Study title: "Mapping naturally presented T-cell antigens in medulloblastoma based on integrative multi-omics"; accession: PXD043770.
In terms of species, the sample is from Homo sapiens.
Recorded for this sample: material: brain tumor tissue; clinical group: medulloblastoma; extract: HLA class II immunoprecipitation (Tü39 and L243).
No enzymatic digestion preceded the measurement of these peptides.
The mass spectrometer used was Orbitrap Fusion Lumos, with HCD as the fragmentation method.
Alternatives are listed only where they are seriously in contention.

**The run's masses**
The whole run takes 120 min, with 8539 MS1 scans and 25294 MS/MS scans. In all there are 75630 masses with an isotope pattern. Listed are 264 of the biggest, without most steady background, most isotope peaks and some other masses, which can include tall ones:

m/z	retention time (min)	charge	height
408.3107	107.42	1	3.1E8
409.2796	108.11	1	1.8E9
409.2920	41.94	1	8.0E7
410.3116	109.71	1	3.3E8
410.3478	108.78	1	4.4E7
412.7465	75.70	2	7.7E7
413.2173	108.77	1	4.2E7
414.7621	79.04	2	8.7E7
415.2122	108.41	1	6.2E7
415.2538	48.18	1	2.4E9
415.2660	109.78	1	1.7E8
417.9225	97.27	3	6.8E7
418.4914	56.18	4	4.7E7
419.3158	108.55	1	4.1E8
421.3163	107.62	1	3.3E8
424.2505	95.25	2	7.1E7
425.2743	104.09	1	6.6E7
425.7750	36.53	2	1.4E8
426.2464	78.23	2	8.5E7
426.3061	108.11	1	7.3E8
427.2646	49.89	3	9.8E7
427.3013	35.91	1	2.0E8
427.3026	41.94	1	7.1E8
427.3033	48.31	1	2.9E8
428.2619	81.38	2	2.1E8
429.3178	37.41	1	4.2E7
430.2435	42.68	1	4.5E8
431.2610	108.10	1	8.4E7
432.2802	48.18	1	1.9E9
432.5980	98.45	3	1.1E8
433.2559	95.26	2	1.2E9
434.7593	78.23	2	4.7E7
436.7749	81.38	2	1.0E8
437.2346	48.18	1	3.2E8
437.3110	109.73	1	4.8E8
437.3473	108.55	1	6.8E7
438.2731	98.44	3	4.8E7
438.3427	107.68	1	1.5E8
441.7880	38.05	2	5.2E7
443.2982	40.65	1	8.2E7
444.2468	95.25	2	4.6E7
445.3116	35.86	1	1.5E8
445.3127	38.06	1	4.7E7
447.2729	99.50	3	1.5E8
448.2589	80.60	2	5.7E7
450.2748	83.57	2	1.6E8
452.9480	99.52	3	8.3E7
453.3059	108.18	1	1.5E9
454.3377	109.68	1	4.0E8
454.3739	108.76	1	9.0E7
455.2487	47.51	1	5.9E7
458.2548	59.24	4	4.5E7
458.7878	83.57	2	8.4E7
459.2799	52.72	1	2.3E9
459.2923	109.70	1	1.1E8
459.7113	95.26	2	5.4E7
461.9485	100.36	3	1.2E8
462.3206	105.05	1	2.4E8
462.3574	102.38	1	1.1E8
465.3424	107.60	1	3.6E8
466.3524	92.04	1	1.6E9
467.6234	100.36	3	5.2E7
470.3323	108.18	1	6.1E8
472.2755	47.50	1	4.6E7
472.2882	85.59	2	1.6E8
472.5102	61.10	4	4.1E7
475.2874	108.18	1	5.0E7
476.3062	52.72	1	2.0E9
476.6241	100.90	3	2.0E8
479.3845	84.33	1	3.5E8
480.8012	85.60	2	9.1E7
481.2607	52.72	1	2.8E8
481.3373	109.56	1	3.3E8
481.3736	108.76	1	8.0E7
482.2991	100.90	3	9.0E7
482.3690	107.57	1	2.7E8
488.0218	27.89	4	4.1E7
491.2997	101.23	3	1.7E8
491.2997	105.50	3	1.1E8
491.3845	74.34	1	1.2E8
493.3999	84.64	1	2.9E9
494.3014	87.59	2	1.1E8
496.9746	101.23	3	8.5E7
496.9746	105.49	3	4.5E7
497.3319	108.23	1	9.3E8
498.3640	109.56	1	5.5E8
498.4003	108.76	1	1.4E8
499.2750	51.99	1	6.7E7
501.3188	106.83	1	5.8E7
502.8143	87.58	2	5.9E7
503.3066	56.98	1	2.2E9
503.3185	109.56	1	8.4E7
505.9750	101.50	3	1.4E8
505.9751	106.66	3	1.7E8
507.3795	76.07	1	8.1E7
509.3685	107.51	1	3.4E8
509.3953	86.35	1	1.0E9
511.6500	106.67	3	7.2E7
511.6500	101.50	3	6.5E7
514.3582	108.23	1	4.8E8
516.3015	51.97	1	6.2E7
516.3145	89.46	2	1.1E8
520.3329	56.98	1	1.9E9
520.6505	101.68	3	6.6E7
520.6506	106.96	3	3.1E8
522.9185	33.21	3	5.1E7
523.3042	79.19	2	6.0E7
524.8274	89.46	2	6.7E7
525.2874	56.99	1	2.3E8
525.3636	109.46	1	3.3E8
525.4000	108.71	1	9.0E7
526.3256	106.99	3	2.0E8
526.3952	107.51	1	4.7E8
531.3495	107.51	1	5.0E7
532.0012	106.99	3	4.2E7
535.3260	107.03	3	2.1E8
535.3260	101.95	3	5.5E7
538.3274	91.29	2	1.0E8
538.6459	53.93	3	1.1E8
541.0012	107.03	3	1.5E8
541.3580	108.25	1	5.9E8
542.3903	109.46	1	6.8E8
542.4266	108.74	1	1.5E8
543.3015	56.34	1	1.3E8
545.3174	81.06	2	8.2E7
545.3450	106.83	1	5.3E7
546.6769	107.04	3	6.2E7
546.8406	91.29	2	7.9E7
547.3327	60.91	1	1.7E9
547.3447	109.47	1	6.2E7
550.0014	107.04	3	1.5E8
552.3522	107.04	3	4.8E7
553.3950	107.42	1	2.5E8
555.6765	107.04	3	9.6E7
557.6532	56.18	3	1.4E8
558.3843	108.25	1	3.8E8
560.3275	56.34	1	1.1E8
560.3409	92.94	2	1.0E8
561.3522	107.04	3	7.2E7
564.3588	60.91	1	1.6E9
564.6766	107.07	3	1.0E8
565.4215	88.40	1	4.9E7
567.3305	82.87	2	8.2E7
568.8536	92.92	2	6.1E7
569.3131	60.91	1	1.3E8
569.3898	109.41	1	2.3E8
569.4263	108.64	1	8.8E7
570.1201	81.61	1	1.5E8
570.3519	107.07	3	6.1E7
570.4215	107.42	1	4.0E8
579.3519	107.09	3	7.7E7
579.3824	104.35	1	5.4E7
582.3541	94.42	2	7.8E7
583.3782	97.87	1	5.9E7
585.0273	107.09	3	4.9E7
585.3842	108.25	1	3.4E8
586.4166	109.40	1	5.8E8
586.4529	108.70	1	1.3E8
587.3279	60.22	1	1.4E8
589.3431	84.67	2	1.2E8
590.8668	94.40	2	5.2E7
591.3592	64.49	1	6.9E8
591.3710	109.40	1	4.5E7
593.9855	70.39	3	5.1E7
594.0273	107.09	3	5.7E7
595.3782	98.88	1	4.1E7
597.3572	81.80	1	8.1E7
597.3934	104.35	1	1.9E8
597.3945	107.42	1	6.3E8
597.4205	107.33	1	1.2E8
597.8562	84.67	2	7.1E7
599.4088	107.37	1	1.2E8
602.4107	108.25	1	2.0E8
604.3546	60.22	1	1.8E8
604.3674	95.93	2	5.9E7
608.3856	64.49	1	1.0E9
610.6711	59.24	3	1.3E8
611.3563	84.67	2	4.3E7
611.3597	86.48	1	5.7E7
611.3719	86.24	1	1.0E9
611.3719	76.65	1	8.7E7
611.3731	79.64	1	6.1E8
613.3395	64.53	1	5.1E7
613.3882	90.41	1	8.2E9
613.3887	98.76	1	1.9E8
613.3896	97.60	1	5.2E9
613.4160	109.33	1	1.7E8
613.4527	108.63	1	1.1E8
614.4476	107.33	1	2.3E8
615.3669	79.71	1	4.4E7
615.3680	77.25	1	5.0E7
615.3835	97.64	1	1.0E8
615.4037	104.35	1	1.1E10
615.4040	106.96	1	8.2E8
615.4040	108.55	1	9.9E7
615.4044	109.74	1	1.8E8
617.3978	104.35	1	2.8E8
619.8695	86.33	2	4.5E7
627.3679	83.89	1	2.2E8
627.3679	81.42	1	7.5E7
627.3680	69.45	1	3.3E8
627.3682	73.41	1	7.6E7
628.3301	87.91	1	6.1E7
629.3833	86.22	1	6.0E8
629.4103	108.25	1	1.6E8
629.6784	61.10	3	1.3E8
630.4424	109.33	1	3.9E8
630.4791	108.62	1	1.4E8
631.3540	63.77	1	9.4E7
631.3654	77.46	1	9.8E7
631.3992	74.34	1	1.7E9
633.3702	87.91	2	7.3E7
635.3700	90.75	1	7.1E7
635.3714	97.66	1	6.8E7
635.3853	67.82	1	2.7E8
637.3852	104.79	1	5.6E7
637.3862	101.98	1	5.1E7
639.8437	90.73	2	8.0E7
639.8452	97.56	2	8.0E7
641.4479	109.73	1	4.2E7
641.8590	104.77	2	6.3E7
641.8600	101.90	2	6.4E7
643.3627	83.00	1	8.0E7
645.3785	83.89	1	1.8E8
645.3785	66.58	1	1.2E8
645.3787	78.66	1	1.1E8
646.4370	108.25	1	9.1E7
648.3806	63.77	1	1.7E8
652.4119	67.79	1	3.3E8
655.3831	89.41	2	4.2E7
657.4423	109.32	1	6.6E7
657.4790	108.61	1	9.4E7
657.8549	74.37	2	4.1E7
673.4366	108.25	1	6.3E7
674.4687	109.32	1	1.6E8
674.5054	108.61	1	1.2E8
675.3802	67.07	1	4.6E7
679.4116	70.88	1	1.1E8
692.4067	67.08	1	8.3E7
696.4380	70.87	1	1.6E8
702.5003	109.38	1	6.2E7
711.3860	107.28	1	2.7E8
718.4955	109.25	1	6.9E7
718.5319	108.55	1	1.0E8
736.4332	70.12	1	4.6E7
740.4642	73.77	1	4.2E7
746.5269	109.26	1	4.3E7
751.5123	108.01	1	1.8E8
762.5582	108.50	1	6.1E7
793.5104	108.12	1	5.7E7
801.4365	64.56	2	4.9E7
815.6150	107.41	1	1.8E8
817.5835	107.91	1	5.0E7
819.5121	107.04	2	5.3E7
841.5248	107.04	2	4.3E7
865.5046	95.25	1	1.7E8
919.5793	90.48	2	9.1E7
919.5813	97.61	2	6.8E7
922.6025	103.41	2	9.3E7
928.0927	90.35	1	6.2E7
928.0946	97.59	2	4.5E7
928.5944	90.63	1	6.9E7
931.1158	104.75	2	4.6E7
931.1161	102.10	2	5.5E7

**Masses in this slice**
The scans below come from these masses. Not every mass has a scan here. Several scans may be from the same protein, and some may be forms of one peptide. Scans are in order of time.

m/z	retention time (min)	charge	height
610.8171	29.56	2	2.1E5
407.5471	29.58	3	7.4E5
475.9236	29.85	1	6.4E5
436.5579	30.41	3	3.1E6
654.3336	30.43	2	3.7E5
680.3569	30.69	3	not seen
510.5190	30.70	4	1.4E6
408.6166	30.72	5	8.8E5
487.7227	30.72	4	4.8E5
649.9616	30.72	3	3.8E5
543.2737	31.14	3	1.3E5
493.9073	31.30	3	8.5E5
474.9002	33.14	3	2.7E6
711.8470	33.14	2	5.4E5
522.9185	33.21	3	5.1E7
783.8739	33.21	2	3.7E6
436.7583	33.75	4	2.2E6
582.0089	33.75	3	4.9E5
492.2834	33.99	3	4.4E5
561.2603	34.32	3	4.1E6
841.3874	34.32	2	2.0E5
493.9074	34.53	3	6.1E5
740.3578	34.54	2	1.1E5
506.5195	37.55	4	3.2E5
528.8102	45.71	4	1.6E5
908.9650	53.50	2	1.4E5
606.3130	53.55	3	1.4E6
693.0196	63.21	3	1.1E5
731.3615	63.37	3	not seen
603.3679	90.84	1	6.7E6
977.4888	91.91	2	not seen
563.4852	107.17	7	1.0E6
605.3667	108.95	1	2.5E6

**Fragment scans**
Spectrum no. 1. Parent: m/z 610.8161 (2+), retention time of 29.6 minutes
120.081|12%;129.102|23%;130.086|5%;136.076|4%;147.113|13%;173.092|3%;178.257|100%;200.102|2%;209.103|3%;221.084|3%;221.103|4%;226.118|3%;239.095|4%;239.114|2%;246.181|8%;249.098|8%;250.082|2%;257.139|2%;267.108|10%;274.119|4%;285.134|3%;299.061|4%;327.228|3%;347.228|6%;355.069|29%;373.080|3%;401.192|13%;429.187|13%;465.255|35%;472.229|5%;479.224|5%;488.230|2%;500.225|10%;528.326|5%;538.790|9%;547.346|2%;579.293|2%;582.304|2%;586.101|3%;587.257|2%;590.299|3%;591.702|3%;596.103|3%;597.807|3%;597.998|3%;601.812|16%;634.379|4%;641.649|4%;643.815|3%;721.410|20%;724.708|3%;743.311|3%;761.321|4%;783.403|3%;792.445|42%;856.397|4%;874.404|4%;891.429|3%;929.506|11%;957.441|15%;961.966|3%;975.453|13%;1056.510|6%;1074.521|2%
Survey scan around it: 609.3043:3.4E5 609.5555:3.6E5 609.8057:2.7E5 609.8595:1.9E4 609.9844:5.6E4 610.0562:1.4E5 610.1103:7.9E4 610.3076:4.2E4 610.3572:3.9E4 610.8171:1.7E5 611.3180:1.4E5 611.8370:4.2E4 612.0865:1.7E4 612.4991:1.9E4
Identified fragments: Imm-F 120.081 | y1-18 129.102 | y1-17 130.086 | y1 147.113 | int(HA) 209.103 | y2 246.181 | int(FH-28) 257.139 | b3-18 274.119 | int(FH) 285.134 | y3 347.228 | a4 401.192 | b4 429.187 | y9^2 465.255 | a5 472.229 | b10-18^2 479.224 | b10^2 488.230 | b5 500.225 | y10^2 538.790 | y5 547.346 | y11^2 582.304 | b6 587.257 | precursor-18^2 601.812 | y6 634.379 | y7 721.410 | b8-18 743.311 | b8 761.321 | y8 792.445 | b9-18 856.397 | b9 874.404 | y9 929.506 | b10-18 957.441 | b10 975.453 | b11-18 1056.510 | b11 1074.521
Leading candidate: GSFHASSSLTVK
Assignment confidence: 99%

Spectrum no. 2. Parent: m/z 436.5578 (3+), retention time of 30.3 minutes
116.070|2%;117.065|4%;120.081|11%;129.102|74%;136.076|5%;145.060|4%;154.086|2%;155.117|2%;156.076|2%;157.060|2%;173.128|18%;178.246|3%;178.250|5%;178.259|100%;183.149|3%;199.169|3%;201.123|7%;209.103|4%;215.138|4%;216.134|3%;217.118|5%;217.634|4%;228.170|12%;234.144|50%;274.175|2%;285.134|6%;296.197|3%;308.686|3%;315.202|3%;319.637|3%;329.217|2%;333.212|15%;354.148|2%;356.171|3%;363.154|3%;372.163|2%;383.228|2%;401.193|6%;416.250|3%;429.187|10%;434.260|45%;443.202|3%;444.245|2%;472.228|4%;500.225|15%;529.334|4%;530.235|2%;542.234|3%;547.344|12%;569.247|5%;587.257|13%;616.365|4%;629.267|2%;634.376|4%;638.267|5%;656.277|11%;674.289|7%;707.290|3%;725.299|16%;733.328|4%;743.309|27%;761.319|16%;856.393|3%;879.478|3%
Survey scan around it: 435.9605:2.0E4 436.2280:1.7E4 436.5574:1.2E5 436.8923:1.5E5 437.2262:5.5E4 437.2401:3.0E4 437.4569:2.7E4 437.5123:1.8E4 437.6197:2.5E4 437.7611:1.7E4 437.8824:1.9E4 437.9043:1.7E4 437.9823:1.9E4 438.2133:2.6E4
Compared with scan 1, this peptide measures about 87.03 Da heavier. Shared peaks include scan 1's b4, b5, b6 and b8. Shifted by that mass: that scan's y1 to 234.144 (y2 here), y2 to 333.212 (y3 here), y3 to 434.260 (y4 here), y5 to 634.376 (y6 here), y8 to 879.478 (y9 here).
Identified fragments: a2 117.065 | Imm-F 120.081 | b2 145.060 | int(SL-28) 173.128 | int(SL) 201.123 | int(HA) 209.103 | int(LT) 215.138 | y2-18 216.134 | y2-17 217.118 | y4^2 217.634 | int(VK) 228.170 | y2 234.144 | y5^2 274.175 | int(FH) 285.134 | y6-18^2 308.686 | y3-18 315.202 | int(TVK) 329.217 | y3 333.212 | int(FHA) 356.171 | b8-18^2 372.163 | a4 401.193 | y4-18 416.250 | b4 429.187 | y4 434.260 | int(SFHA) 443.202 | a5 472.228 | b5 500.225 | y5-18 529.334 | y5 547.344 | b6-18 569.247 | b6 587.257 | y6-18 616.365 | y6 634.376 | b7-18 656.277 | b7 674.289 | a8 733.328 | b8-18 743.309 | b8 761.319 | b9-18 856.393 | y9 879.478
Leading candidate: GSFHASSSLTVKS
Assignment confidence: 99%

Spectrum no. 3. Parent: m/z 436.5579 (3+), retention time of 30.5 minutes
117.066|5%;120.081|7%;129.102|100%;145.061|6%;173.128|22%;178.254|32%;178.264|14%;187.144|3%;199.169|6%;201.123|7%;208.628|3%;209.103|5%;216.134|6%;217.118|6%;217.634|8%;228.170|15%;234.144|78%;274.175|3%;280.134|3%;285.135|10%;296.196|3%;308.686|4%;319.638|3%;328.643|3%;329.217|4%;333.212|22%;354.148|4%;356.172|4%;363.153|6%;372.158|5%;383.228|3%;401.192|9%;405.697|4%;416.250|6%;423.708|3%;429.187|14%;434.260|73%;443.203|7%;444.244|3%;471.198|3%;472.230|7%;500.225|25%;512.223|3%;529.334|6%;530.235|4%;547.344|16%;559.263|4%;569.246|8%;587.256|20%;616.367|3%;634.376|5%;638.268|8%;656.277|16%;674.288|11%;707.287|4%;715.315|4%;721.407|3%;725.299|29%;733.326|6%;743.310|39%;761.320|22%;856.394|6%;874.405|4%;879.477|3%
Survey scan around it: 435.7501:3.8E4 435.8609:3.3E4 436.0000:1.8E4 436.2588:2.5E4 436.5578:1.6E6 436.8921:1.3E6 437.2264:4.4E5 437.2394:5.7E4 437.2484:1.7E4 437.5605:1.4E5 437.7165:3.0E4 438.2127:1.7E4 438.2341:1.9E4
The same precursor as scan 2 and at about the same time. Shared peaks include that scan's y2, y3, y4, y4^2, y5, y5^2, y6 and y9.
Identified fragments: a2 117.066 | Imm-F 120.081 | b2 145.061 | int(SL-28) 173.128 | int(SL) 201.123 | y4-18^2 208.628 | int(HA) 209.103 | y2-18 216.134 | y2-17 217.118 | y4^2 217.634 | int(VK) 228.170 | y2 234.144 | y5^2 274.175 | int(FH) 285.135 | y6-18^2 308.686 | b7-18^2 328.643 | int(TVK) 329.217 | y3 333.212 | int(FHA) 356.172 | b8-18^2 372.158 | a4 401.192 | y4-18 416.250 | b4 429.187 | y4 434.260 | int(SFHA) 443.203 | a5 472.230 | b5 500.225 | y5-18 529.334 | y5 547.344 | a6 559.263 | b6-18 569.246 | b6 587.256 | y6-18 616.367 | y6 634.376 | b7-18 656.277 | b7 674.288 | y7 721.407 | a8 733.326 | b8-18 743.310 | b8 761.320 | b9-18 856.394 | b9 874.405 | y9 879.477
Leading candidate: GSFHASSSLTVKS
Assignment confidence: 99%

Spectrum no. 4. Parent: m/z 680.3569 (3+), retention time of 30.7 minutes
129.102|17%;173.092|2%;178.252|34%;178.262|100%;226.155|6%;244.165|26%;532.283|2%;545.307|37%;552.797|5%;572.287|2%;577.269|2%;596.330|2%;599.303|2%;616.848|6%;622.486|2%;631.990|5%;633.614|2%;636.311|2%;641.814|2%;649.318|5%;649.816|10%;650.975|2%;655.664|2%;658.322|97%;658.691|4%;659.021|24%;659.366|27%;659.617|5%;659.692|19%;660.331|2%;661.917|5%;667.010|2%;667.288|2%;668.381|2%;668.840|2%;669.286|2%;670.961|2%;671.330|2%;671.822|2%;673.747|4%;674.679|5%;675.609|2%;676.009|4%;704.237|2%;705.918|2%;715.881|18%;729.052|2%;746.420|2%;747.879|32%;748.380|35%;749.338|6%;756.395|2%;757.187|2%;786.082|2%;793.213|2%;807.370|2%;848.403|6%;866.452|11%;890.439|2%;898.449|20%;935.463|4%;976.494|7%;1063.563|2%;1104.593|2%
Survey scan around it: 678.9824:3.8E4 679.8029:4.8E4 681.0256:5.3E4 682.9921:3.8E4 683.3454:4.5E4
Identified fragments: y1-18 129.102 | y2-18 226.155 | y2 244.165 | y9^2 532.283 | y5 545.307 | b8^2 552.797 | y10^2 596.330 | b9^2 616.848 | precursor-64^3 659.021 | y6 660.331 | precursor-17^3 674.679 | b11^2 747.879 | b11^2 isotope 748.380 | b5 749.338 | y7 807.370 | b6 848.403 | b14^2 898.449 | y8 935.463 | b7 976.494 | y9 1063.563 | b8 1104.593
Leading candidate: WRYNEVKKKM(ox)DPGFPK
Assignment confidence: 99%

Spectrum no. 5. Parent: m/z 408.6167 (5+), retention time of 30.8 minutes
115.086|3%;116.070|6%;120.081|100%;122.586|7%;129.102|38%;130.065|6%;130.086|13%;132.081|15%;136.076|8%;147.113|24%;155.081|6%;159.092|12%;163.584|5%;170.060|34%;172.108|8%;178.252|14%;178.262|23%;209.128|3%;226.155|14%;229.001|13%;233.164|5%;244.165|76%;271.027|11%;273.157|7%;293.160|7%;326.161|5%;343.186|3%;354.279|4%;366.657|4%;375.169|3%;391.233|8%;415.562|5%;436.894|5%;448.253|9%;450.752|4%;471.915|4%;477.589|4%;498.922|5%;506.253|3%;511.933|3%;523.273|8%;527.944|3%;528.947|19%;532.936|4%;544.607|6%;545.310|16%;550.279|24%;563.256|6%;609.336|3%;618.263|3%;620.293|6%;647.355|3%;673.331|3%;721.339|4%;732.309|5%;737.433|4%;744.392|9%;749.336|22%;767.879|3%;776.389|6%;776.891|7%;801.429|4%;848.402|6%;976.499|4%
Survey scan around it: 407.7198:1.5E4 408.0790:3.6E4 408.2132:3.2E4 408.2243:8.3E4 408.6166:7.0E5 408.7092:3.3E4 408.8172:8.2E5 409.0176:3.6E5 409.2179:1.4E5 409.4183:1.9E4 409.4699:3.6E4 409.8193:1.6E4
Same neutral mass as scan 4, at another charge and at about the same time. Recurring here: that scan's b5, b6, b7, y2 and y5.
Identified fragments: Imm-F 120.081 | y2^2 122.586 | y1-18 129.102 | y1-17 130.086 | Imm-Y 136.076 | y1 147.113 | int(PG) 155.081 | Imm-W 159.092 | b2-17^2 163.584 | y2-18 226.155 | y2 244.165 | y5^2 273.157 | b2-17 326.161 | b2 343.186 | b5-17^2 366.657 | b5^2 375.169 | y3 391.233 | y4 448.253 | b11^3 498.922 | b3 506.253 | y9-18^2 523.273 | y5 545.310 | b13^3 550.279 | int(RYNE) 563.256 | b4 620.293 | a5 721.339 | b5-17 732.309 | b5 749.336 | b6 848.402 | b7 976.499
Leading candidate: WRYNEVKKKM(ox)DPGFPK
Assignment confidence: 99%

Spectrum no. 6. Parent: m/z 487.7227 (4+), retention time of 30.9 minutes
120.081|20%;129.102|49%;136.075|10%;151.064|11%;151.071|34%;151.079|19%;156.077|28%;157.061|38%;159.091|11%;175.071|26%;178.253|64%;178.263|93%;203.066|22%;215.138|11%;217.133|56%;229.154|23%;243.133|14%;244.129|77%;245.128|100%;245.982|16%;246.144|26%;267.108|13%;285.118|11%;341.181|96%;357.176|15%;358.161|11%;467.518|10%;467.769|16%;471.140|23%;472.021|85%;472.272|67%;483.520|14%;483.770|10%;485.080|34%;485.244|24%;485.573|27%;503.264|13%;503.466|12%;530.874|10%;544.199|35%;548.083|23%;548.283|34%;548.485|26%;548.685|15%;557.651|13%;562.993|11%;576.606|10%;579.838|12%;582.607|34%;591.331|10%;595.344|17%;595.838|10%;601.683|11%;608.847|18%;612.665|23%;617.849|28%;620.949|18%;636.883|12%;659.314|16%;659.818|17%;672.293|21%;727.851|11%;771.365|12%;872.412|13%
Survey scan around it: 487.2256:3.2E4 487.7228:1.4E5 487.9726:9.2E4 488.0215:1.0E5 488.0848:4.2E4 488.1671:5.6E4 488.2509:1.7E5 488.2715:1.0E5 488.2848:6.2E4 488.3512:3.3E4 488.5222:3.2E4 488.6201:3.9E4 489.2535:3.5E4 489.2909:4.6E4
Identified fragments: Imm-F 120.081 | y1 156.077 | a2 175.071 | b2 203.066 | y2-18 267.108 | y2 285.118 | y14^3 485.573 | y5 544.199 | y17^3 582.607 | y18^3 620.949 | y13^2 659.314 | y13^2 isotope 659.818 | y6 672.293 | y14^2 727.851 | y7 771.365 | y8 872.412
Leading candidate: SDGSFHASSSLTVKSGDEH
Assignment confidence: 99%

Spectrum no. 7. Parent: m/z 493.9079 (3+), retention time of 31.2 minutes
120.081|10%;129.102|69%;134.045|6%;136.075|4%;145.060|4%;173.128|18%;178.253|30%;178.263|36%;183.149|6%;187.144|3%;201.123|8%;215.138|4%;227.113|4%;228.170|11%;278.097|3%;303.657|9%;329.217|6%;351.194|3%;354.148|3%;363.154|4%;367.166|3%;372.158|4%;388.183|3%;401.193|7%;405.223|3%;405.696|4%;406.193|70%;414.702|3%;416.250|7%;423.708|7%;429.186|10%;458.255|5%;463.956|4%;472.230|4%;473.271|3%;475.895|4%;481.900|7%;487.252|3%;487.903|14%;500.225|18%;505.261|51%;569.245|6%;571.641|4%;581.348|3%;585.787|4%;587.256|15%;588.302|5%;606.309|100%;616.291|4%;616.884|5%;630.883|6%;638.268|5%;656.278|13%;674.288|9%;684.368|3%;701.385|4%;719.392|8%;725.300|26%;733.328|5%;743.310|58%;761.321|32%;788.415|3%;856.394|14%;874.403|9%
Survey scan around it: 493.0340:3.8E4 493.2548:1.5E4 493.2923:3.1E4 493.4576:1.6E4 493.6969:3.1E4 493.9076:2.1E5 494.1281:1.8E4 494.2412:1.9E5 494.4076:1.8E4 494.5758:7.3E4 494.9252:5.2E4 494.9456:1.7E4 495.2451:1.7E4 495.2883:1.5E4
Against scan 3, the neutral mass is about 172.05 Da heavier. Recurring here: that scan's b2, b4, b5, b6, b7, b8 and b9. Moved by the same mass, divided by the ion's charge: scan 3's y2 to 406.193 (y4 here), y3 to 505.261 (y5 here), y4 to 606.309 (y6 here), y4^2 to 303.657 (y6^2 here), y5 to 719.392 (y7 here).
Identified fragments: Imm-F 120.081 | y1 134.045 | b2 145.060 | int(SL-28) 173.128 | int(LT-28) 187.144 | int(SL) 201.123 | int(LT) 215.138 | int(VK) 228.170 | y3 278.097 | y6^2 303.657 | int(TVK) 329.217 | y7-18^2 351.194 | b8-18^2 372.158 | y4-18 388.183 | a4 401.193 | y4 406.193 | int(TVKS) 416.250 | b4 429.186 | a5 472.230 | y5-18 487.252 | precursor-18^3 487.903 | b5 500.225 | y5 505.261 | b6-18 569.245 | y12-18^2 585.787 | b6 587.256 | y6-18 588.302 | y6 606.309 | b7-18 656.278 | b7 674.288 | y7-18 701.385 | y7 719.392 | a8 733.328 | b8-18 743.310 | b8 761.321 | y8-18 788.415 | b9-18 856.394 | b9 874.403
Leading candidate: GSFHASSSLTVKSGD
Assignment confidence: 99%

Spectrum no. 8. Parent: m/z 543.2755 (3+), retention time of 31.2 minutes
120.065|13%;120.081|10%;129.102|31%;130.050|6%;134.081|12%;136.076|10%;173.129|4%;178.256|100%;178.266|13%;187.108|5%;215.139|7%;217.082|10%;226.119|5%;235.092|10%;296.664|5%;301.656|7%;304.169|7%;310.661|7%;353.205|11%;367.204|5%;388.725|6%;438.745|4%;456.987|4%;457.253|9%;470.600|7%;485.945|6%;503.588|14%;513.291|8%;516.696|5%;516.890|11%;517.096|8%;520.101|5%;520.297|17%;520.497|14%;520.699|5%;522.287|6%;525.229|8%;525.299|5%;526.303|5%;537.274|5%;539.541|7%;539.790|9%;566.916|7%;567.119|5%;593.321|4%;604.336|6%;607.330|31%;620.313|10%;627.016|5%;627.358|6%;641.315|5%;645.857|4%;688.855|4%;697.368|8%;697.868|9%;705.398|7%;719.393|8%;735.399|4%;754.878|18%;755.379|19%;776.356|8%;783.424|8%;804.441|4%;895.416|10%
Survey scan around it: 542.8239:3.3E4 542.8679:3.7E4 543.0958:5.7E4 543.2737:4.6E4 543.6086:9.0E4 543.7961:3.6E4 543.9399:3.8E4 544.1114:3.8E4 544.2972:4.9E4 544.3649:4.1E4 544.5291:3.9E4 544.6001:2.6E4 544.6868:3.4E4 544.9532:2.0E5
Identified fragments: y1 120.065 | Imm-F 120.081 | Imm-Y 136.076 | y2-18 217.082 | y2 235.092 | b5-18^2 301.656 | b5^2 310.661 | b6^2 367.204 | b4 457.253 | precursor-18^3 537.274 | b10^2 604.336 | b5 620.313 | b12-17^2 688.855 | b12^2 697.368 | b12^2 isotope 697.868 | b13^2 754.878 | b13^2 isotope 755.379 | b7 804.441 | y8 895.416
Leading candidate: RGDKYIAKFQGEDT
Assignment confidence: 99%

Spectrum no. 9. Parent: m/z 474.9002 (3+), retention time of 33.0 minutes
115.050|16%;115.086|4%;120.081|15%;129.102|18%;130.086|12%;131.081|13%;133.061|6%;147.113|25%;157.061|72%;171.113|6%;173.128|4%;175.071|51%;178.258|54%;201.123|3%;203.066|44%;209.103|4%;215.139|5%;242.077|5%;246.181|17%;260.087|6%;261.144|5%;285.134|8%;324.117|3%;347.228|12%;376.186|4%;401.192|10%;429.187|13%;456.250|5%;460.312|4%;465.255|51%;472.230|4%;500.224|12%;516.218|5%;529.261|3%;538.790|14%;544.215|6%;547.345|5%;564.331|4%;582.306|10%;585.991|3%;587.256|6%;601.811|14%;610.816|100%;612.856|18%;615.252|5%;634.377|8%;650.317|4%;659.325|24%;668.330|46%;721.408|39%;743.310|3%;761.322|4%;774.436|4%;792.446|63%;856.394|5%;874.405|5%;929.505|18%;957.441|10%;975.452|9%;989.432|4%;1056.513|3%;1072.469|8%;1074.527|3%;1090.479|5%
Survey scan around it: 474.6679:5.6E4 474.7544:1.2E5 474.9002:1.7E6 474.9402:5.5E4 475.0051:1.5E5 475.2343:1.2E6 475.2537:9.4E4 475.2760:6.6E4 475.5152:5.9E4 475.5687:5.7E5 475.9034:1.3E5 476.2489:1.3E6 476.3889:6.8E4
Relative to scan 1, this peptide measures about 202.06 Da heavier. Shared peaks include that scan's y5, y6, y7, y8, y9, y9^2, y10^2 and y11^2.
Identified fragments: Imm-F 120.081 | y1-18 129.102 | y1-17 130.086 | y1 147.113 | int(SL-28) 173.128 | a2 175.071 | int(SL) 201.123 | b2 203.066 | int(HA) 209.103 | int(LT) 215.139 | b3-18 242.077 | y2 246.181 | b3 260.087 | int(FH) 285.134 | y3 347.228 | int(GSFH) 429.187 | y9-18^2 456.250 | y4 460.312 | y9^2 465.255 | y10^2 538.790 | y5 547.345 | y11^2 582.306 | y12-18^2 601.811 | y12^2 610.816 | y6 634.377 | y13-18^2 659.325 | y13^2 668.330 | y7 721.408 | y8-18 774.436 | y8 792.446 | y9 929.505
Leading candidate: SDGSFHASSSLTVK
Assignment confidence: 99%

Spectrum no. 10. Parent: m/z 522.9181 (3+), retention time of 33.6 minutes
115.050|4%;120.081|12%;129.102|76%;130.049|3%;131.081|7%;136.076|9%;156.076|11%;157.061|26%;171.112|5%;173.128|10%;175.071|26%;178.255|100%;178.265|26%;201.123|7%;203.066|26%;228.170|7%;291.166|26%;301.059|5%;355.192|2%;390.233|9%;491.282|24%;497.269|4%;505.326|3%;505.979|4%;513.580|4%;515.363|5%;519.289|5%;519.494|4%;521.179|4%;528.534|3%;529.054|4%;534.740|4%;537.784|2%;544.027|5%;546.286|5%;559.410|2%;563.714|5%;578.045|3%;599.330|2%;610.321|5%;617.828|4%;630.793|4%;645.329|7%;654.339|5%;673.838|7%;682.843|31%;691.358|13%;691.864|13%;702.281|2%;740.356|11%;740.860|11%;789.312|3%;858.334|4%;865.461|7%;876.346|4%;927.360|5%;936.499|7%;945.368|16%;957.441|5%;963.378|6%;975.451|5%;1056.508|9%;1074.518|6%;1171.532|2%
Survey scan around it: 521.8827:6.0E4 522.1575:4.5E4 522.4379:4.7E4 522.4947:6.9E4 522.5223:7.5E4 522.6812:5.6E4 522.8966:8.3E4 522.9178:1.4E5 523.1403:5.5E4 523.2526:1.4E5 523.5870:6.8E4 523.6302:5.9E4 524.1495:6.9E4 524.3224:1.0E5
Against scan 9, this peptide measures about 144.05 Da heavier. Recurring here: that scan's b2. Moved by the same mass: scan 9's y1 to 291.166 (y3 here), y2 to 390.233 (y4 here), y3 to 491.282 (y5 here), y7 to 865.461 (y9 here), y8 to 936.499 (y10 here).
Identified fragments: Imm-F 120.081 | a2 175.071 | b2 203.066 | y3 291.166 | y4 390.233 | y5 491.282 | y13-18^2 645.329 | y14-18^2 673.838 | y14^2 682.843 | b7 702.281 | y15^2 740.356 | y15^2 isotope 740.860 | b8 789.312 | b9-18 858.334 | y9 865.461 | b9 876.346 | y10 936.499 | b10-18 945.368 | b10 963.378
Leading candidate: SDGSFHASSSLTVKSG
Assignment confidence: 99%

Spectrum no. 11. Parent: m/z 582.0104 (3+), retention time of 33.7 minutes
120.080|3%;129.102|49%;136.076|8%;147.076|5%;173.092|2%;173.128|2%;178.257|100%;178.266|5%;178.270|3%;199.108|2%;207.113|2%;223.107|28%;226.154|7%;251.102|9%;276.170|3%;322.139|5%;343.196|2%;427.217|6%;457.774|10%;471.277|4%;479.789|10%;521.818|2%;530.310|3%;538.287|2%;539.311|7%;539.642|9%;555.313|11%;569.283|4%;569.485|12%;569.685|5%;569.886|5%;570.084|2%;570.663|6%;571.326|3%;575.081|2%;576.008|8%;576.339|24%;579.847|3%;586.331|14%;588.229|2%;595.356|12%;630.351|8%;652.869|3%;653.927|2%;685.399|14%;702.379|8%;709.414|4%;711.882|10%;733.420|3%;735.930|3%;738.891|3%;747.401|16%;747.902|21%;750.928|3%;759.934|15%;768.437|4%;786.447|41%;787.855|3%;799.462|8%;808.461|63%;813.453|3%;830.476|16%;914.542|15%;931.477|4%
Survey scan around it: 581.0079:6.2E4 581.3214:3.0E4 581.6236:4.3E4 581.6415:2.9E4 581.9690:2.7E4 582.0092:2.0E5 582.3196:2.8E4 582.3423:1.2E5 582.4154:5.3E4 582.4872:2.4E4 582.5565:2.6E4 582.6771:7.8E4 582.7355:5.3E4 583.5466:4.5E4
Identified fragments: Imm-F 120.080 | y1 147.076 | int(PT) 199.108 | b2 226.154 | int(FK) 276.170 | y3 343.196 | int(PTLD) 427.217 | y8^2 457.774 | b8-17^2 471.277 | b8^2 479.789 | y9^2 521.818 | b9^2 530.310 | b5-17 538.287 | y14^3 539.311 | y14^3 isotope 539.642 | b5 555.313 | precursor-18^3 576.008 | b10^2 579.847 | y5 586.331 | y10^2 595.356 | y11^2 652.869 | y6 685.399 | b6 702.379 | y12^2 709.414 | y13-18^2 750.928 | y13^2 759.934 | y7-18 768.437 | y7 786.447 | y14^2 808.461 | b7-17 813.453 | b7 830.476 | y8 914.542
Leading candidate: KPTLDFKKTVSRPVQ
Assignment confidence: 99%

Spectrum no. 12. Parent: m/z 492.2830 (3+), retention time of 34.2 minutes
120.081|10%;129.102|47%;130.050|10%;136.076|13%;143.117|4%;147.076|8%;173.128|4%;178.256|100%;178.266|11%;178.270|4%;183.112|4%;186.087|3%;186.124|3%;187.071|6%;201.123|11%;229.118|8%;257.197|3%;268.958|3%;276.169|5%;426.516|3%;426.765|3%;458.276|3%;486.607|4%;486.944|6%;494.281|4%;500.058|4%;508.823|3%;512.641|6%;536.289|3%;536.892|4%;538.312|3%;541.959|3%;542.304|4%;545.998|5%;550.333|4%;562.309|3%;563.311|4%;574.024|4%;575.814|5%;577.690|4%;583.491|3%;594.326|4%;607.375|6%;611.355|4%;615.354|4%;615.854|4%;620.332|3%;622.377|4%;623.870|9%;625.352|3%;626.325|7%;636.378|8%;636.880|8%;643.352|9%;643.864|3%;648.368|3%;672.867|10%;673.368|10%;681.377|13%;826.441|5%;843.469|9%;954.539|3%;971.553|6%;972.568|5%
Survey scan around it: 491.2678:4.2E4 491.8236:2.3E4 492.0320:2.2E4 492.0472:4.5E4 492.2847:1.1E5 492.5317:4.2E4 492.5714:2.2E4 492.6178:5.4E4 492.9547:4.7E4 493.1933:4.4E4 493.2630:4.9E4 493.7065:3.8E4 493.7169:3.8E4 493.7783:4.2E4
Identified fragments: Imm-F 120.081 | y2-18 186.087 | y2-17 187.071 | a2 201.123 | b2 229.118 | precursor-17^3 486.607 | precursor-17^3 isotope 486.944 | b9^2 538.312 | y10^2 550.333 | b5-17 615.354 | y11^2 623.870 | y6-17 626.325 | b11^2 636.378 | b11^2 isotope 636.880 | y6 643.352 | y12-17^2 672.867 | y12-17^2 isotope 673.368 | y12^2 681.377 | y8-17 826.441 | y8 843.469 | y9-17 954.539 | y9 971.553
Leading candidate: LDFKKTVSRPVQG
Assignment confidence: 99%

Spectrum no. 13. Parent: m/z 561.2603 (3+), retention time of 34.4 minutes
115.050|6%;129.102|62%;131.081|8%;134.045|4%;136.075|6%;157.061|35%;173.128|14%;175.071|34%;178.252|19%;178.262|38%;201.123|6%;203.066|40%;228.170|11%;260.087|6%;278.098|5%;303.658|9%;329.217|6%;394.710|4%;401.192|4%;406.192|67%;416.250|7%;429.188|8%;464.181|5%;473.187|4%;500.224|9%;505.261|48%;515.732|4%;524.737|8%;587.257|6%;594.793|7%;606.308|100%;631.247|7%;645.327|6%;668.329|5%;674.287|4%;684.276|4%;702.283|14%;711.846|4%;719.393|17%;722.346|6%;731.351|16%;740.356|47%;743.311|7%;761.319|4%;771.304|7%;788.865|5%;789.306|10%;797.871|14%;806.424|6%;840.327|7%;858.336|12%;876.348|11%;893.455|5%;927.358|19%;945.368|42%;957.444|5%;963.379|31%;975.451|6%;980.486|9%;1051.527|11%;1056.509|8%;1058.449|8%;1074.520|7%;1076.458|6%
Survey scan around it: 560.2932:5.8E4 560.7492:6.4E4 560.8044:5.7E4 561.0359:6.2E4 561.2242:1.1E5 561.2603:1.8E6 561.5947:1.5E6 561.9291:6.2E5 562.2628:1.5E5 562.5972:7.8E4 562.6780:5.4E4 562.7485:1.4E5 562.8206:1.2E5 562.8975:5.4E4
Against scan 10, this peptide measures about 115.03 Da heavier. Recurring here: that scan's b2, b7, b9 and b10. Shifted by that mass: scan 10's y3 to 406.192 (y4 here), y4 to 505.261 (y5 here), y5 to 606.308 (y6 here), y9 to 980.486 (y10 here), y10 to 1051.527 (y11 here).
Identified fragments: y1 134.045 | int(SL-28) 173.128 | a2 175.071 | int(SL) 201.123 | b2 203.066 | int(VK) 228.170 | b3 260.087 | y3 278.098 | y6^2 303.658 | int(TVK) 329.217 | y8-18^2 394.710 | y4 406.192 | int(TVKS) 416.250 | int(GSFH) 429.188 | b10-18^2 473.187 | y5 505.261 | y12^2 594.793 | y6 606.308 | b6 631.247 | y13^2 668.329 | a7 674.287 | b7-18 684.276 | b7 702.283 | y14^2 711.846 | y7 719.393 | y15-18^2 731.351 | y15^2 740.356 | b8-18 771.304 | y16-18^2 788.865 | y16^2 797.871 | y8 806.424 | b9-18 858.336 | b9 876.348 | y9 893.455 | b10-18 945.368 | b10 963.379 | y10 980.486 | y11 1051.527 | b11-18 1058.449 | b11 1076.458
Leading candidate: SDGSFHASSSLTVKSGD
Assignment confidence: 99%

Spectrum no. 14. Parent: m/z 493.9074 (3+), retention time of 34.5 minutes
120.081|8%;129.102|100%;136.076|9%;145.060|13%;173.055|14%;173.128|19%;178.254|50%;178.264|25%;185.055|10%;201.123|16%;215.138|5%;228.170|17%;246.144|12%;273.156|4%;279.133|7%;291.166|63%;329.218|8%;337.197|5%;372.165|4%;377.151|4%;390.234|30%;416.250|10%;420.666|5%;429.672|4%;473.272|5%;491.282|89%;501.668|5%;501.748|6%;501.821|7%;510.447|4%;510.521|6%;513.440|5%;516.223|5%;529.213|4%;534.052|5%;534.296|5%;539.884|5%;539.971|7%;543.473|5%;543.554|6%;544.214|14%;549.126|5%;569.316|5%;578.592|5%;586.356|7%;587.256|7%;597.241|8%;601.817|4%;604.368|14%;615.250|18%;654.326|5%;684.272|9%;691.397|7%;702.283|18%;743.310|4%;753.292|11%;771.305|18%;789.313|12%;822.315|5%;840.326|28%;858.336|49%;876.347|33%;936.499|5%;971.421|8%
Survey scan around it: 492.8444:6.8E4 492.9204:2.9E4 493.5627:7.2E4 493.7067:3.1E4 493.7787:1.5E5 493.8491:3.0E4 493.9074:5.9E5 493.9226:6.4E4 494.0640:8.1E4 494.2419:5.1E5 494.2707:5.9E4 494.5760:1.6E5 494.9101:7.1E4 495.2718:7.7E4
Against scan 10, this peptide measures about 87.03 Da lighter. Recurring here: that scan's y3, y4, y5 and y10. Moved by the same mass: scan 10's b7 to 615.250 (b6 here), b8 to 702.283 (b7 here), b9 to 789.313 (b8 here), b10 to 876.347 (b9 here).
Identified fragments: Imm-F 120.081 | a2 145.060 | b2 173.055 | int(SL-28) 173.128 | int(SL) 201.123 | int(LT) 215.138 | int(VK) 228.170 | y5^2 246.144 | y3-18 273.156 | y3 291.166 | int(TVK) 329.218 | y7-18^2 337.197 | int(SFH) 372.165 | y4 390.234 | int(TVKS) 416.250 | b9-18^2 429.672 | y5-18 473.272 | y5 491.282 | a5 516.223 | b5 544.214 | y6-18 586.356 | a6 587.256 | b6-18 597.241 | y12-18^2 601.817 | y6 604.368 | b6 615.250 | y13^2 654.326 | b7-18 684.272 | y7 691.397 | b7 702.283 | b8-18 771.305 | b8 789.313 | b9-18 858.336 | b9 876.347 | y10 936.499 | b10-18 971.421
Leading candidate: DGSFHASSSLTVKSG
Assignment confidence: 99%

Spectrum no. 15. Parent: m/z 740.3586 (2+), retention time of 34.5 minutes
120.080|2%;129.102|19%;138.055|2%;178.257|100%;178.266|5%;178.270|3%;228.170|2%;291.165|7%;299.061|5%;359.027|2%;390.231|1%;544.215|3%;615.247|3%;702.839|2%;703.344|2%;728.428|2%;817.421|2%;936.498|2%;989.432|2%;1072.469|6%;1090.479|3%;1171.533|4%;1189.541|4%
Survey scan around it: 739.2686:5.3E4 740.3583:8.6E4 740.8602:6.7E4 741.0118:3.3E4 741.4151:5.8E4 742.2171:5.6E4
Same neutral mass as scan 14, in a different charge state and at about the same time. Recurring here: that scan's b5, b6, y3, y4 and y10.
Identified fragments: Imm-F 120.080 | y3 291.165 | y4 390.231 | b5 544.215 | b6 615.247 | b14^2 702.839 | b14^2 isotope 703.344 | y10 936.498 | b10 989.432 | b11-18 1072.469 | b11 1090.479 | b12-18 1171.533 | b12 1189.541
Leading candidate: DGSFHASSSLTVKSG
Assignment confidence: 90%

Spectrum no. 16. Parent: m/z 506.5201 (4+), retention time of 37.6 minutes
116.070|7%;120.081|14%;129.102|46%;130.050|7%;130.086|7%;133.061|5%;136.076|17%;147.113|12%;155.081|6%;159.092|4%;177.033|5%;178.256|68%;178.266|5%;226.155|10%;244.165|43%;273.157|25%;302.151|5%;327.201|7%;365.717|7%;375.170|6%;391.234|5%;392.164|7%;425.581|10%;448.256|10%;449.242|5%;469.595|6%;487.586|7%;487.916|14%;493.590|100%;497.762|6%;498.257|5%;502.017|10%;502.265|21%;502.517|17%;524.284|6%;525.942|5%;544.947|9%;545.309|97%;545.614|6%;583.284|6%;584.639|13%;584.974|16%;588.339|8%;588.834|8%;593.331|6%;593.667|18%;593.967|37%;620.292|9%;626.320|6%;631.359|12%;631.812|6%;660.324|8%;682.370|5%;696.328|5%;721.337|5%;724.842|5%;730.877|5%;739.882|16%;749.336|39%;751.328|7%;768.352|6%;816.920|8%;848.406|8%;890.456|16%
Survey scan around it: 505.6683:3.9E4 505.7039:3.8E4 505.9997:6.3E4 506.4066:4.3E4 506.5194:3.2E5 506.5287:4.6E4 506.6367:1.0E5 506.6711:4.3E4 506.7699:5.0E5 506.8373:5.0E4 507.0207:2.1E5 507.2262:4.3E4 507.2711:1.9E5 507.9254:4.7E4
Compared with scan 5, this peptide measures about 16.00 Da lighter. The peaks in common include that scan's b5^2, b6, y1, y2, y3, y4, y5 and y5^2. Moved by the same mass, divided by the ion's charge: scan 5's b11^3 to 493.590, b13^3 to 544.947.
Identified fragments: Imm-F 120.081 | y1-18 129.102 | y1-17 130.086 | Imm-Y 136.076 | y1 147.113 | int(PG) 155.081 | Imm-W 159.092 | y2-18 226.155 | y2 244.165 | y5^2 273.157 | int(PGF) 302.151 | b5^2 375.170 | y3 391.234 | y11^3 425.581 | y4 448.256 | b11^3 493.590 | precursor-18^4 502.017 | precursor-17^4 502.265 | precursor-17^4 isotope 502.517 | y9^2 524.284 | b12^3 525.942 | b13^3 544.947 | y5 545.309 | y10^2 588.339 | b14^3 593.967 | b4 620.292 | b15^3 626.320 | b10^2 682.370 | a5 721.337 | b11-18^2 730.877 | b11^2 739.882 | b5 749.336 | b13^2 816.920 | b6 848.406 | b14^2 890.456
Leading candidate: WRYNEVKKKMDPGFPK
Assignment confidence: 99%

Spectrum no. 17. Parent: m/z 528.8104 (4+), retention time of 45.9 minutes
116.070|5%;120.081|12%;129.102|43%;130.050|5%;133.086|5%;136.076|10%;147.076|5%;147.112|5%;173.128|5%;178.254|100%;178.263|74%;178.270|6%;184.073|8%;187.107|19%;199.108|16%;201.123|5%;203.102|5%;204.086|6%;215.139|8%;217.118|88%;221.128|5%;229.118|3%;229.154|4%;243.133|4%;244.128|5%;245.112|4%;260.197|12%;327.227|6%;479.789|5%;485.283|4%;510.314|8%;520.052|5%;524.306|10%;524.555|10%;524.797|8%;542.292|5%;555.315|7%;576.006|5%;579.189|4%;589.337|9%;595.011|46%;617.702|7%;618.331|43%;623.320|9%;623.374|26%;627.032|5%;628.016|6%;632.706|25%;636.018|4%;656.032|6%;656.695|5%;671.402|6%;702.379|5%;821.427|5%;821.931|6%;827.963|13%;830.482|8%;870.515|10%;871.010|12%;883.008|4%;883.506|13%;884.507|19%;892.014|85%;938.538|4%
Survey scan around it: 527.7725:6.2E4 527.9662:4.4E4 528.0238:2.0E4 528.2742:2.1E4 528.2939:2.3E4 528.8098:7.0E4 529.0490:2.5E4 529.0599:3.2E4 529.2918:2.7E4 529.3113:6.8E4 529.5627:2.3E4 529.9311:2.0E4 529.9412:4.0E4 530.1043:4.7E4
Compared with scan 11, this peptide measures about 368.20 Da heavier. Recurring here: that scan's b5, b6, b7 and b8^2.
Identified fragments: Imm-F 120.081 | int(TV-28) 173.128 | int(VS) 187.107 | y2-18 199.108 | int(TV) 201.123 | int(TL) 215.139 | y2 217.118 | int(LD) 229.118 | b8^2 479.789 | precursor-18^4 524.306 | precursor-17^4 524.555 | b5 555.315 | b15^3 576.006 | b16^3 595.011 | b17^3 632.706 | b6 702.379 | y15-18^2 827.963 | b7 830.482 | b16-18^2 883.008 | b16-17^2 883.506 | y16-18^2 884.507 | b16^2 892.014
Leading candidate: KPTLDFKKTVSRPVQGIPT
Assignment confidence: 90%

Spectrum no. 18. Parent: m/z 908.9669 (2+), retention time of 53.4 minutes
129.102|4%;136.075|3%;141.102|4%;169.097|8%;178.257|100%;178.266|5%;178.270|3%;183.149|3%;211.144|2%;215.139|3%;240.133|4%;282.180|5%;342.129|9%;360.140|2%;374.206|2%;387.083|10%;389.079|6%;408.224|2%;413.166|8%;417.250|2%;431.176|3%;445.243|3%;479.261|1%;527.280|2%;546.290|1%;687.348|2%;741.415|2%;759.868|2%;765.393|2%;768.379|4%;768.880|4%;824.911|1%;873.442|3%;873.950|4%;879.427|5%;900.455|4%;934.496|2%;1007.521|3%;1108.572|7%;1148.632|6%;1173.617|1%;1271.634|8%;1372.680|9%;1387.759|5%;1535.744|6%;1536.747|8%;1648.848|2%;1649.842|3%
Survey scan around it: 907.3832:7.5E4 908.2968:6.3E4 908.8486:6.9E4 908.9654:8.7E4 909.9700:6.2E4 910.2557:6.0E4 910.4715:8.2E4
Identified fragments: Imm-Y 136.075 | a2 141.102 | b2 169.097 | b3 282.180 | int(PIY) 374.206 | a4 417.250 | b4 445.243 | b5 546.290 | y12-17^2 759.868 | y6 765.393 | y12^2 768.379 | y12^2 isotope 768.880 | y13^2 824.911 | y14^2 873.442 | y14^2 isotope 873.950 | y7 879.427 | precursor-17^2 900.455 | y8 1007.521 | y9 1108.572 | y10 1271.634 | y11 1372.680 | y12 1535.744 | y12 isotope 1536.747
Leading candidate: APIYTYTKNFRLSQD
Assignment confidence: 99%

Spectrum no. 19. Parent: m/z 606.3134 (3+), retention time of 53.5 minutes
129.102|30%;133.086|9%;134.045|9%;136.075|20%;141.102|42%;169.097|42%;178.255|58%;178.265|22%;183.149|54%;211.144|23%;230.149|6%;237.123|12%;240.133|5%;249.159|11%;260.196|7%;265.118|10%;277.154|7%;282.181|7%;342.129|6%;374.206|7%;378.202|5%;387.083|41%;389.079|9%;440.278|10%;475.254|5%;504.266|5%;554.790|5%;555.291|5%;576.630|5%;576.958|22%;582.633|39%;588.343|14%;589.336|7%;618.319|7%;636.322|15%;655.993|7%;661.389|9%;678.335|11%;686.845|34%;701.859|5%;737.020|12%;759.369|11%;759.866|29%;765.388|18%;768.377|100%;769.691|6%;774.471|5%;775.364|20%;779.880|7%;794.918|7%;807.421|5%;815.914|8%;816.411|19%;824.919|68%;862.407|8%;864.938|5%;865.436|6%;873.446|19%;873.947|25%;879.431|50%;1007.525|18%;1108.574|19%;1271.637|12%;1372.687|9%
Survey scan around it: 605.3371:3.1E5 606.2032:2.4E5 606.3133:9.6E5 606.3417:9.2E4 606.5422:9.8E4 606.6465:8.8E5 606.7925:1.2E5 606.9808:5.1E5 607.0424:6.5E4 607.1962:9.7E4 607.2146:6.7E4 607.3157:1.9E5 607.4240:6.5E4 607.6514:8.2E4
Same neutral mass as scan 18, in a different charge state and at about the same time. Shared peaks include that scan's y7, y8, y9, y10, y11, y12^2, y13^2 and y14^2.
Identified fragments: y1 134.045 | Imm-Y 136.075 | a2 141.102 | b2 169.097 | int(PI-28) 183.149 | int(PI) 211.144 | int(TK) 230.149 | int(YT-28) 237.123 | int(IY-28) 249.159 | int(YT) 265.118 | int(IY) 277.154 | b3 282.181 | int(PIY) 374.206 | int(IYT) 378.202 | int(PIYT) 475.254 | y8^2 504.266 | y9^2 554.790 | y9^2 isotope 555.291 | y14^3 582.633 | y5 618.319 | y10^2 636.322 | y11-17^2 678.335 | y11^2 686.845 | y12-18^2 759.369 | y12-17^2 759.866 | y6 765.388 | y12^2 768.377 | y13-18^2 815.914 | y13-17^2 816.411 | y13^2 824.919 | y7-17 862.407 | y14-17^2 864.938 | y14-17^2 isotope 865.436 | y14^2 873.446 | y14^2 isotope 873.947 | y7 879.431 | y8 1007.525 | y9 1108.574 | y10 1271.637 | y11 1372.687
Leading candidate: APIYTYTKNFRLSQD
Assignment confidence: 99%

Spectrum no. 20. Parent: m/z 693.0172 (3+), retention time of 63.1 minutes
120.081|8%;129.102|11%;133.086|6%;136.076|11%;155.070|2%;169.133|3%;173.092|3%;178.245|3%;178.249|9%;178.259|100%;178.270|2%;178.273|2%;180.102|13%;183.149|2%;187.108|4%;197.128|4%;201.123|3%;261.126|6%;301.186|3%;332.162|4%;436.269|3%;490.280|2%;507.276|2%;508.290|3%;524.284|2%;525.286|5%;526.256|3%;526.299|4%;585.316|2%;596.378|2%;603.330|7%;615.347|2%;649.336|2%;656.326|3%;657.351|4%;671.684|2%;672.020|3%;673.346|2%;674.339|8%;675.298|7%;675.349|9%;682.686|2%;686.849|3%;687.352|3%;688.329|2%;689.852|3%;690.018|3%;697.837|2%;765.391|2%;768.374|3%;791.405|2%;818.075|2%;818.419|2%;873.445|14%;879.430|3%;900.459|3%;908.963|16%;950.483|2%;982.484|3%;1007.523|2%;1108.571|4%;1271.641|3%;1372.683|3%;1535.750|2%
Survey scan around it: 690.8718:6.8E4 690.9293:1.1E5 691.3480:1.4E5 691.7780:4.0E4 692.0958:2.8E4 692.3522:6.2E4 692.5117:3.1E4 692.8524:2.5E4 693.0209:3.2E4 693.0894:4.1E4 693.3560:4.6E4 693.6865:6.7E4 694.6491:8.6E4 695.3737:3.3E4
Relative to scan 18, this peptide measures about 260.11 Da heavier. Recurring here: that scan's y7, y8, y9, y10, y11, y12, y12^2 and y14^2.
Identified fragments: Imm-F 120.081 | Imm-Y 136.076 | b2-64 197.128 | b2 261.126 | b3 332.162 | b5-18 524.284 | precursor-64^3 671.684 | precursor-64^3 isotope 672.020 | y11^2 686.849 | precursor-17^3 687.352 | y6 765.391 | y12^2 768.374 | y14^2 873.445 | y7 879.430 | y15-17^2 900.459 | y15^2 908.963 | y16-64^2 950.483 | y16^2 982.484 | y8 1007.523 | y9 1108.571 | y10 1271.641 | y11 1372.683 | y12 1535.750
Leading candidate: LM(ox)APIYTYTKNFRLSQD
Assignment confidence: 99%

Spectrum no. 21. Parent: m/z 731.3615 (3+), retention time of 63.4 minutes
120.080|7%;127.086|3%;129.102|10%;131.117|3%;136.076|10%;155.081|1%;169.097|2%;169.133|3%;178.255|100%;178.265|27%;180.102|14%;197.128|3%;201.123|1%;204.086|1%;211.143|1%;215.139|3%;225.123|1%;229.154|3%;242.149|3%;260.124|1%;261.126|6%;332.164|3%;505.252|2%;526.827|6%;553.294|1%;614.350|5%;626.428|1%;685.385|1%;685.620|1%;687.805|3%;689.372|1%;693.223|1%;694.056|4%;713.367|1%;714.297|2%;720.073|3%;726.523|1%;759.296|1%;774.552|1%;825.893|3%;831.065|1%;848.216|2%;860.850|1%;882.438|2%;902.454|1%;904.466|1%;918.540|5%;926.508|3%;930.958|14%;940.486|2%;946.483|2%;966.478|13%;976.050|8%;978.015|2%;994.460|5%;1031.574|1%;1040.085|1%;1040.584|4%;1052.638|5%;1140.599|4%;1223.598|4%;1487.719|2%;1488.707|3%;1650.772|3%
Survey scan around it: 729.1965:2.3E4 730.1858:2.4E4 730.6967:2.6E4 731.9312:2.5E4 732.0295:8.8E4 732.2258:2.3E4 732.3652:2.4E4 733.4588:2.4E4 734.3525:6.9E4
Compared with scan 20, this peptide measures about 115.03 Da heavier. Recurring here: that scan's b2 and b3. Moved by the same mass, divided by the ion's charge: scan 20's y7 to 994.460 (y8 here), y9 to 1223.598 (y10 here), y11 to 1487.719 (y12 here), y12 to 1650.772 (y13 here), y12^2 to 825.893 (y13^2 here).
Identified fragments: Imm-F 120.080 | Imm-Y 136.076 | b2-64 197.128 | b2 261.126 | b3 332.164 | y13^2 825.893 | y14^2 882.438 | y15^2 930.958 | y16^2 966.478 | y8 994.460 | y10 1223.598 | y12 1487.719 | y13 1650.772
Leading candidate: LM(ox)APIYTYTKNFRLSQDD
Assignment confidence: 90%

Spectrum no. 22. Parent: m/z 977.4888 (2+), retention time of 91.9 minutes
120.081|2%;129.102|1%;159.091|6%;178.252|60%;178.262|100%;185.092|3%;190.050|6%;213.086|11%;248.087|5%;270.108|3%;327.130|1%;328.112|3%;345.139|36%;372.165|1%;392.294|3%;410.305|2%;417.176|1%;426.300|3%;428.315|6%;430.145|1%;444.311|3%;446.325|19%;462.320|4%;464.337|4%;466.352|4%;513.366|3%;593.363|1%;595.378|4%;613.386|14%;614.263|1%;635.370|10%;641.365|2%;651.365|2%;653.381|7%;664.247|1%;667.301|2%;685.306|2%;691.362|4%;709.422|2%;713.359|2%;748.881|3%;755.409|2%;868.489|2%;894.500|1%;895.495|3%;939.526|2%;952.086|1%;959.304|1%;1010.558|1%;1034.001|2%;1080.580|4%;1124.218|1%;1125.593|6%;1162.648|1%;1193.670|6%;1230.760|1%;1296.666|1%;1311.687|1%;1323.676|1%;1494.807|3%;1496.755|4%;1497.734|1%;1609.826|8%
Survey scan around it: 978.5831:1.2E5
Identified fragments: Imm-F 120.081 | Imm-W 159.091 | a2 185.092 | b2 213.086 | y2 248.087 | b3 270.108 | y3-18 327.130 | y3-17 328.112 | y3 345.139 | int(AWN) 372.165 | b4 417.176 | b13^2 713.359 | b14^2 748.881 | b7 755.409 | b8 868.489 | b9 939.526 | b11 1125.593 | b14 1496.755 | b15 1609.826
Leading candidate: DPGFPKLIADAWNAIPDN
Assignment confidence: 99%

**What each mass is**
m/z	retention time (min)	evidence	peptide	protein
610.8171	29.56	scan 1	GSFHASSSLTVK	FCGRT
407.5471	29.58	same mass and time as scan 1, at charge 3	GSFHASSSLTVK	FCGRT
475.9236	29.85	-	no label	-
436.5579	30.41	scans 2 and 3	GSFHASSSLTVKS	FCGRT
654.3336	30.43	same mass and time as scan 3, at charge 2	GSFHASSSLTVKS	FCGRT
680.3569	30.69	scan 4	WRYNEVKKKM(ox)DPGFPK	MMP2
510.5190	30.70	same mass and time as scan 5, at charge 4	WRYNEVKKKM(ox)DPGFPK	MMP2
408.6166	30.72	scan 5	WRYNEVKKKM(ox)DPGFPK	MMP2
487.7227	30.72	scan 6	SDGSFHASSSLTVKSGDEH	FCGRT
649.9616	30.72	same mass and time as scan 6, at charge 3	SDGSFHASSSLTVKSGDEH	FCGRT
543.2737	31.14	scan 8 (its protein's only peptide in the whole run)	RGDKYIAKFQGEDT	KIF5B (rests on one peptide)
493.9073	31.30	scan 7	GSFHASSSLTVKSGD	FCGRT
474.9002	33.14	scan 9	SDGSFHASSSLTVK	FCGRT
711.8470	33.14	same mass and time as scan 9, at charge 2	SDGSFHASSSLTVK	FCGRT
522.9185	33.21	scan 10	SDGSFHASSSLTVKSG	FCGRT
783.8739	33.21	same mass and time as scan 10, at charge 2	SDGSFHASSSLTVKSG	FCGRT
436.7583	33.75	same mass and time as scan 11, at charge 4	KPTLDFKKTVSRPVQ	HMCN1
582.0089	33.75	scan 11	KPTLDFKKTVSRPVQ	HMCN1
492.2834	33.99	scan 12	LDFKKTVSRPVQG	HMCN1
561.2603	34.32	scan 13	SDGSFHASSSLTVKSGD	FCGRT
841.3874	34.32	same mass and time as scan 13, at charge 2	SDGSFHASSSLTVKSGD	FCGRT
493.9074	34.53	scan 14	DGSFHASSSLTVKSG	FCGRT
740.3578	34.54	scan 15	DGSFHASSSLTVKSG	FCGRT
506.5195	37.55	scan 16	WRYNEVKKKMDPGFPK	MMP2
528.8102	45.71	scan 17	KPTLDFKKTVSRPVQGIPT	HMCN1
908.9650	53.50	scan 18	APIYTYTKNFRLSQD	MMP2
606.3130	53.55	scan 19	APIYTYTKNFRLSQD	MMP2
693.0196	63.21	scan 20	LM(ox)APIYTYTKNFRLSQD	MMP2
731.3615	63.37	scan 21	LM(ox)APIYTYTKNFRLSQDD	MMP2
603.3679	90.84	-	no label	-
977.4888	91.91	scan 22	DPGFPKLIADAWNAIPDN	MMP2
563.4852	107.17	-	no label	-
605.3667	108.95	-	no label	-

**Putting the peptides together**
- Scans 1, 2, 3, 6, 7, 9, 10, 13, 14 and 15: 8 peptides of IgG receptor FcRn large subunit p51 (FCGRT, P55899). These scans cover residues 253-271 of its 365 residues.
- Scans 4, 5, 16, 18, 19, 20, 21 and 22: 5 peptides of 72 kDa type IV collagenase (MMP2, P08253). These scans cover residues 420-437 and 589-616 of its 660 residues.
- Scans 11, 12 and 17: 3 peptides of Hemicentin-1 (HMCN1, Q96RW7). These scans cover residues 326-344 of its 5635 residues.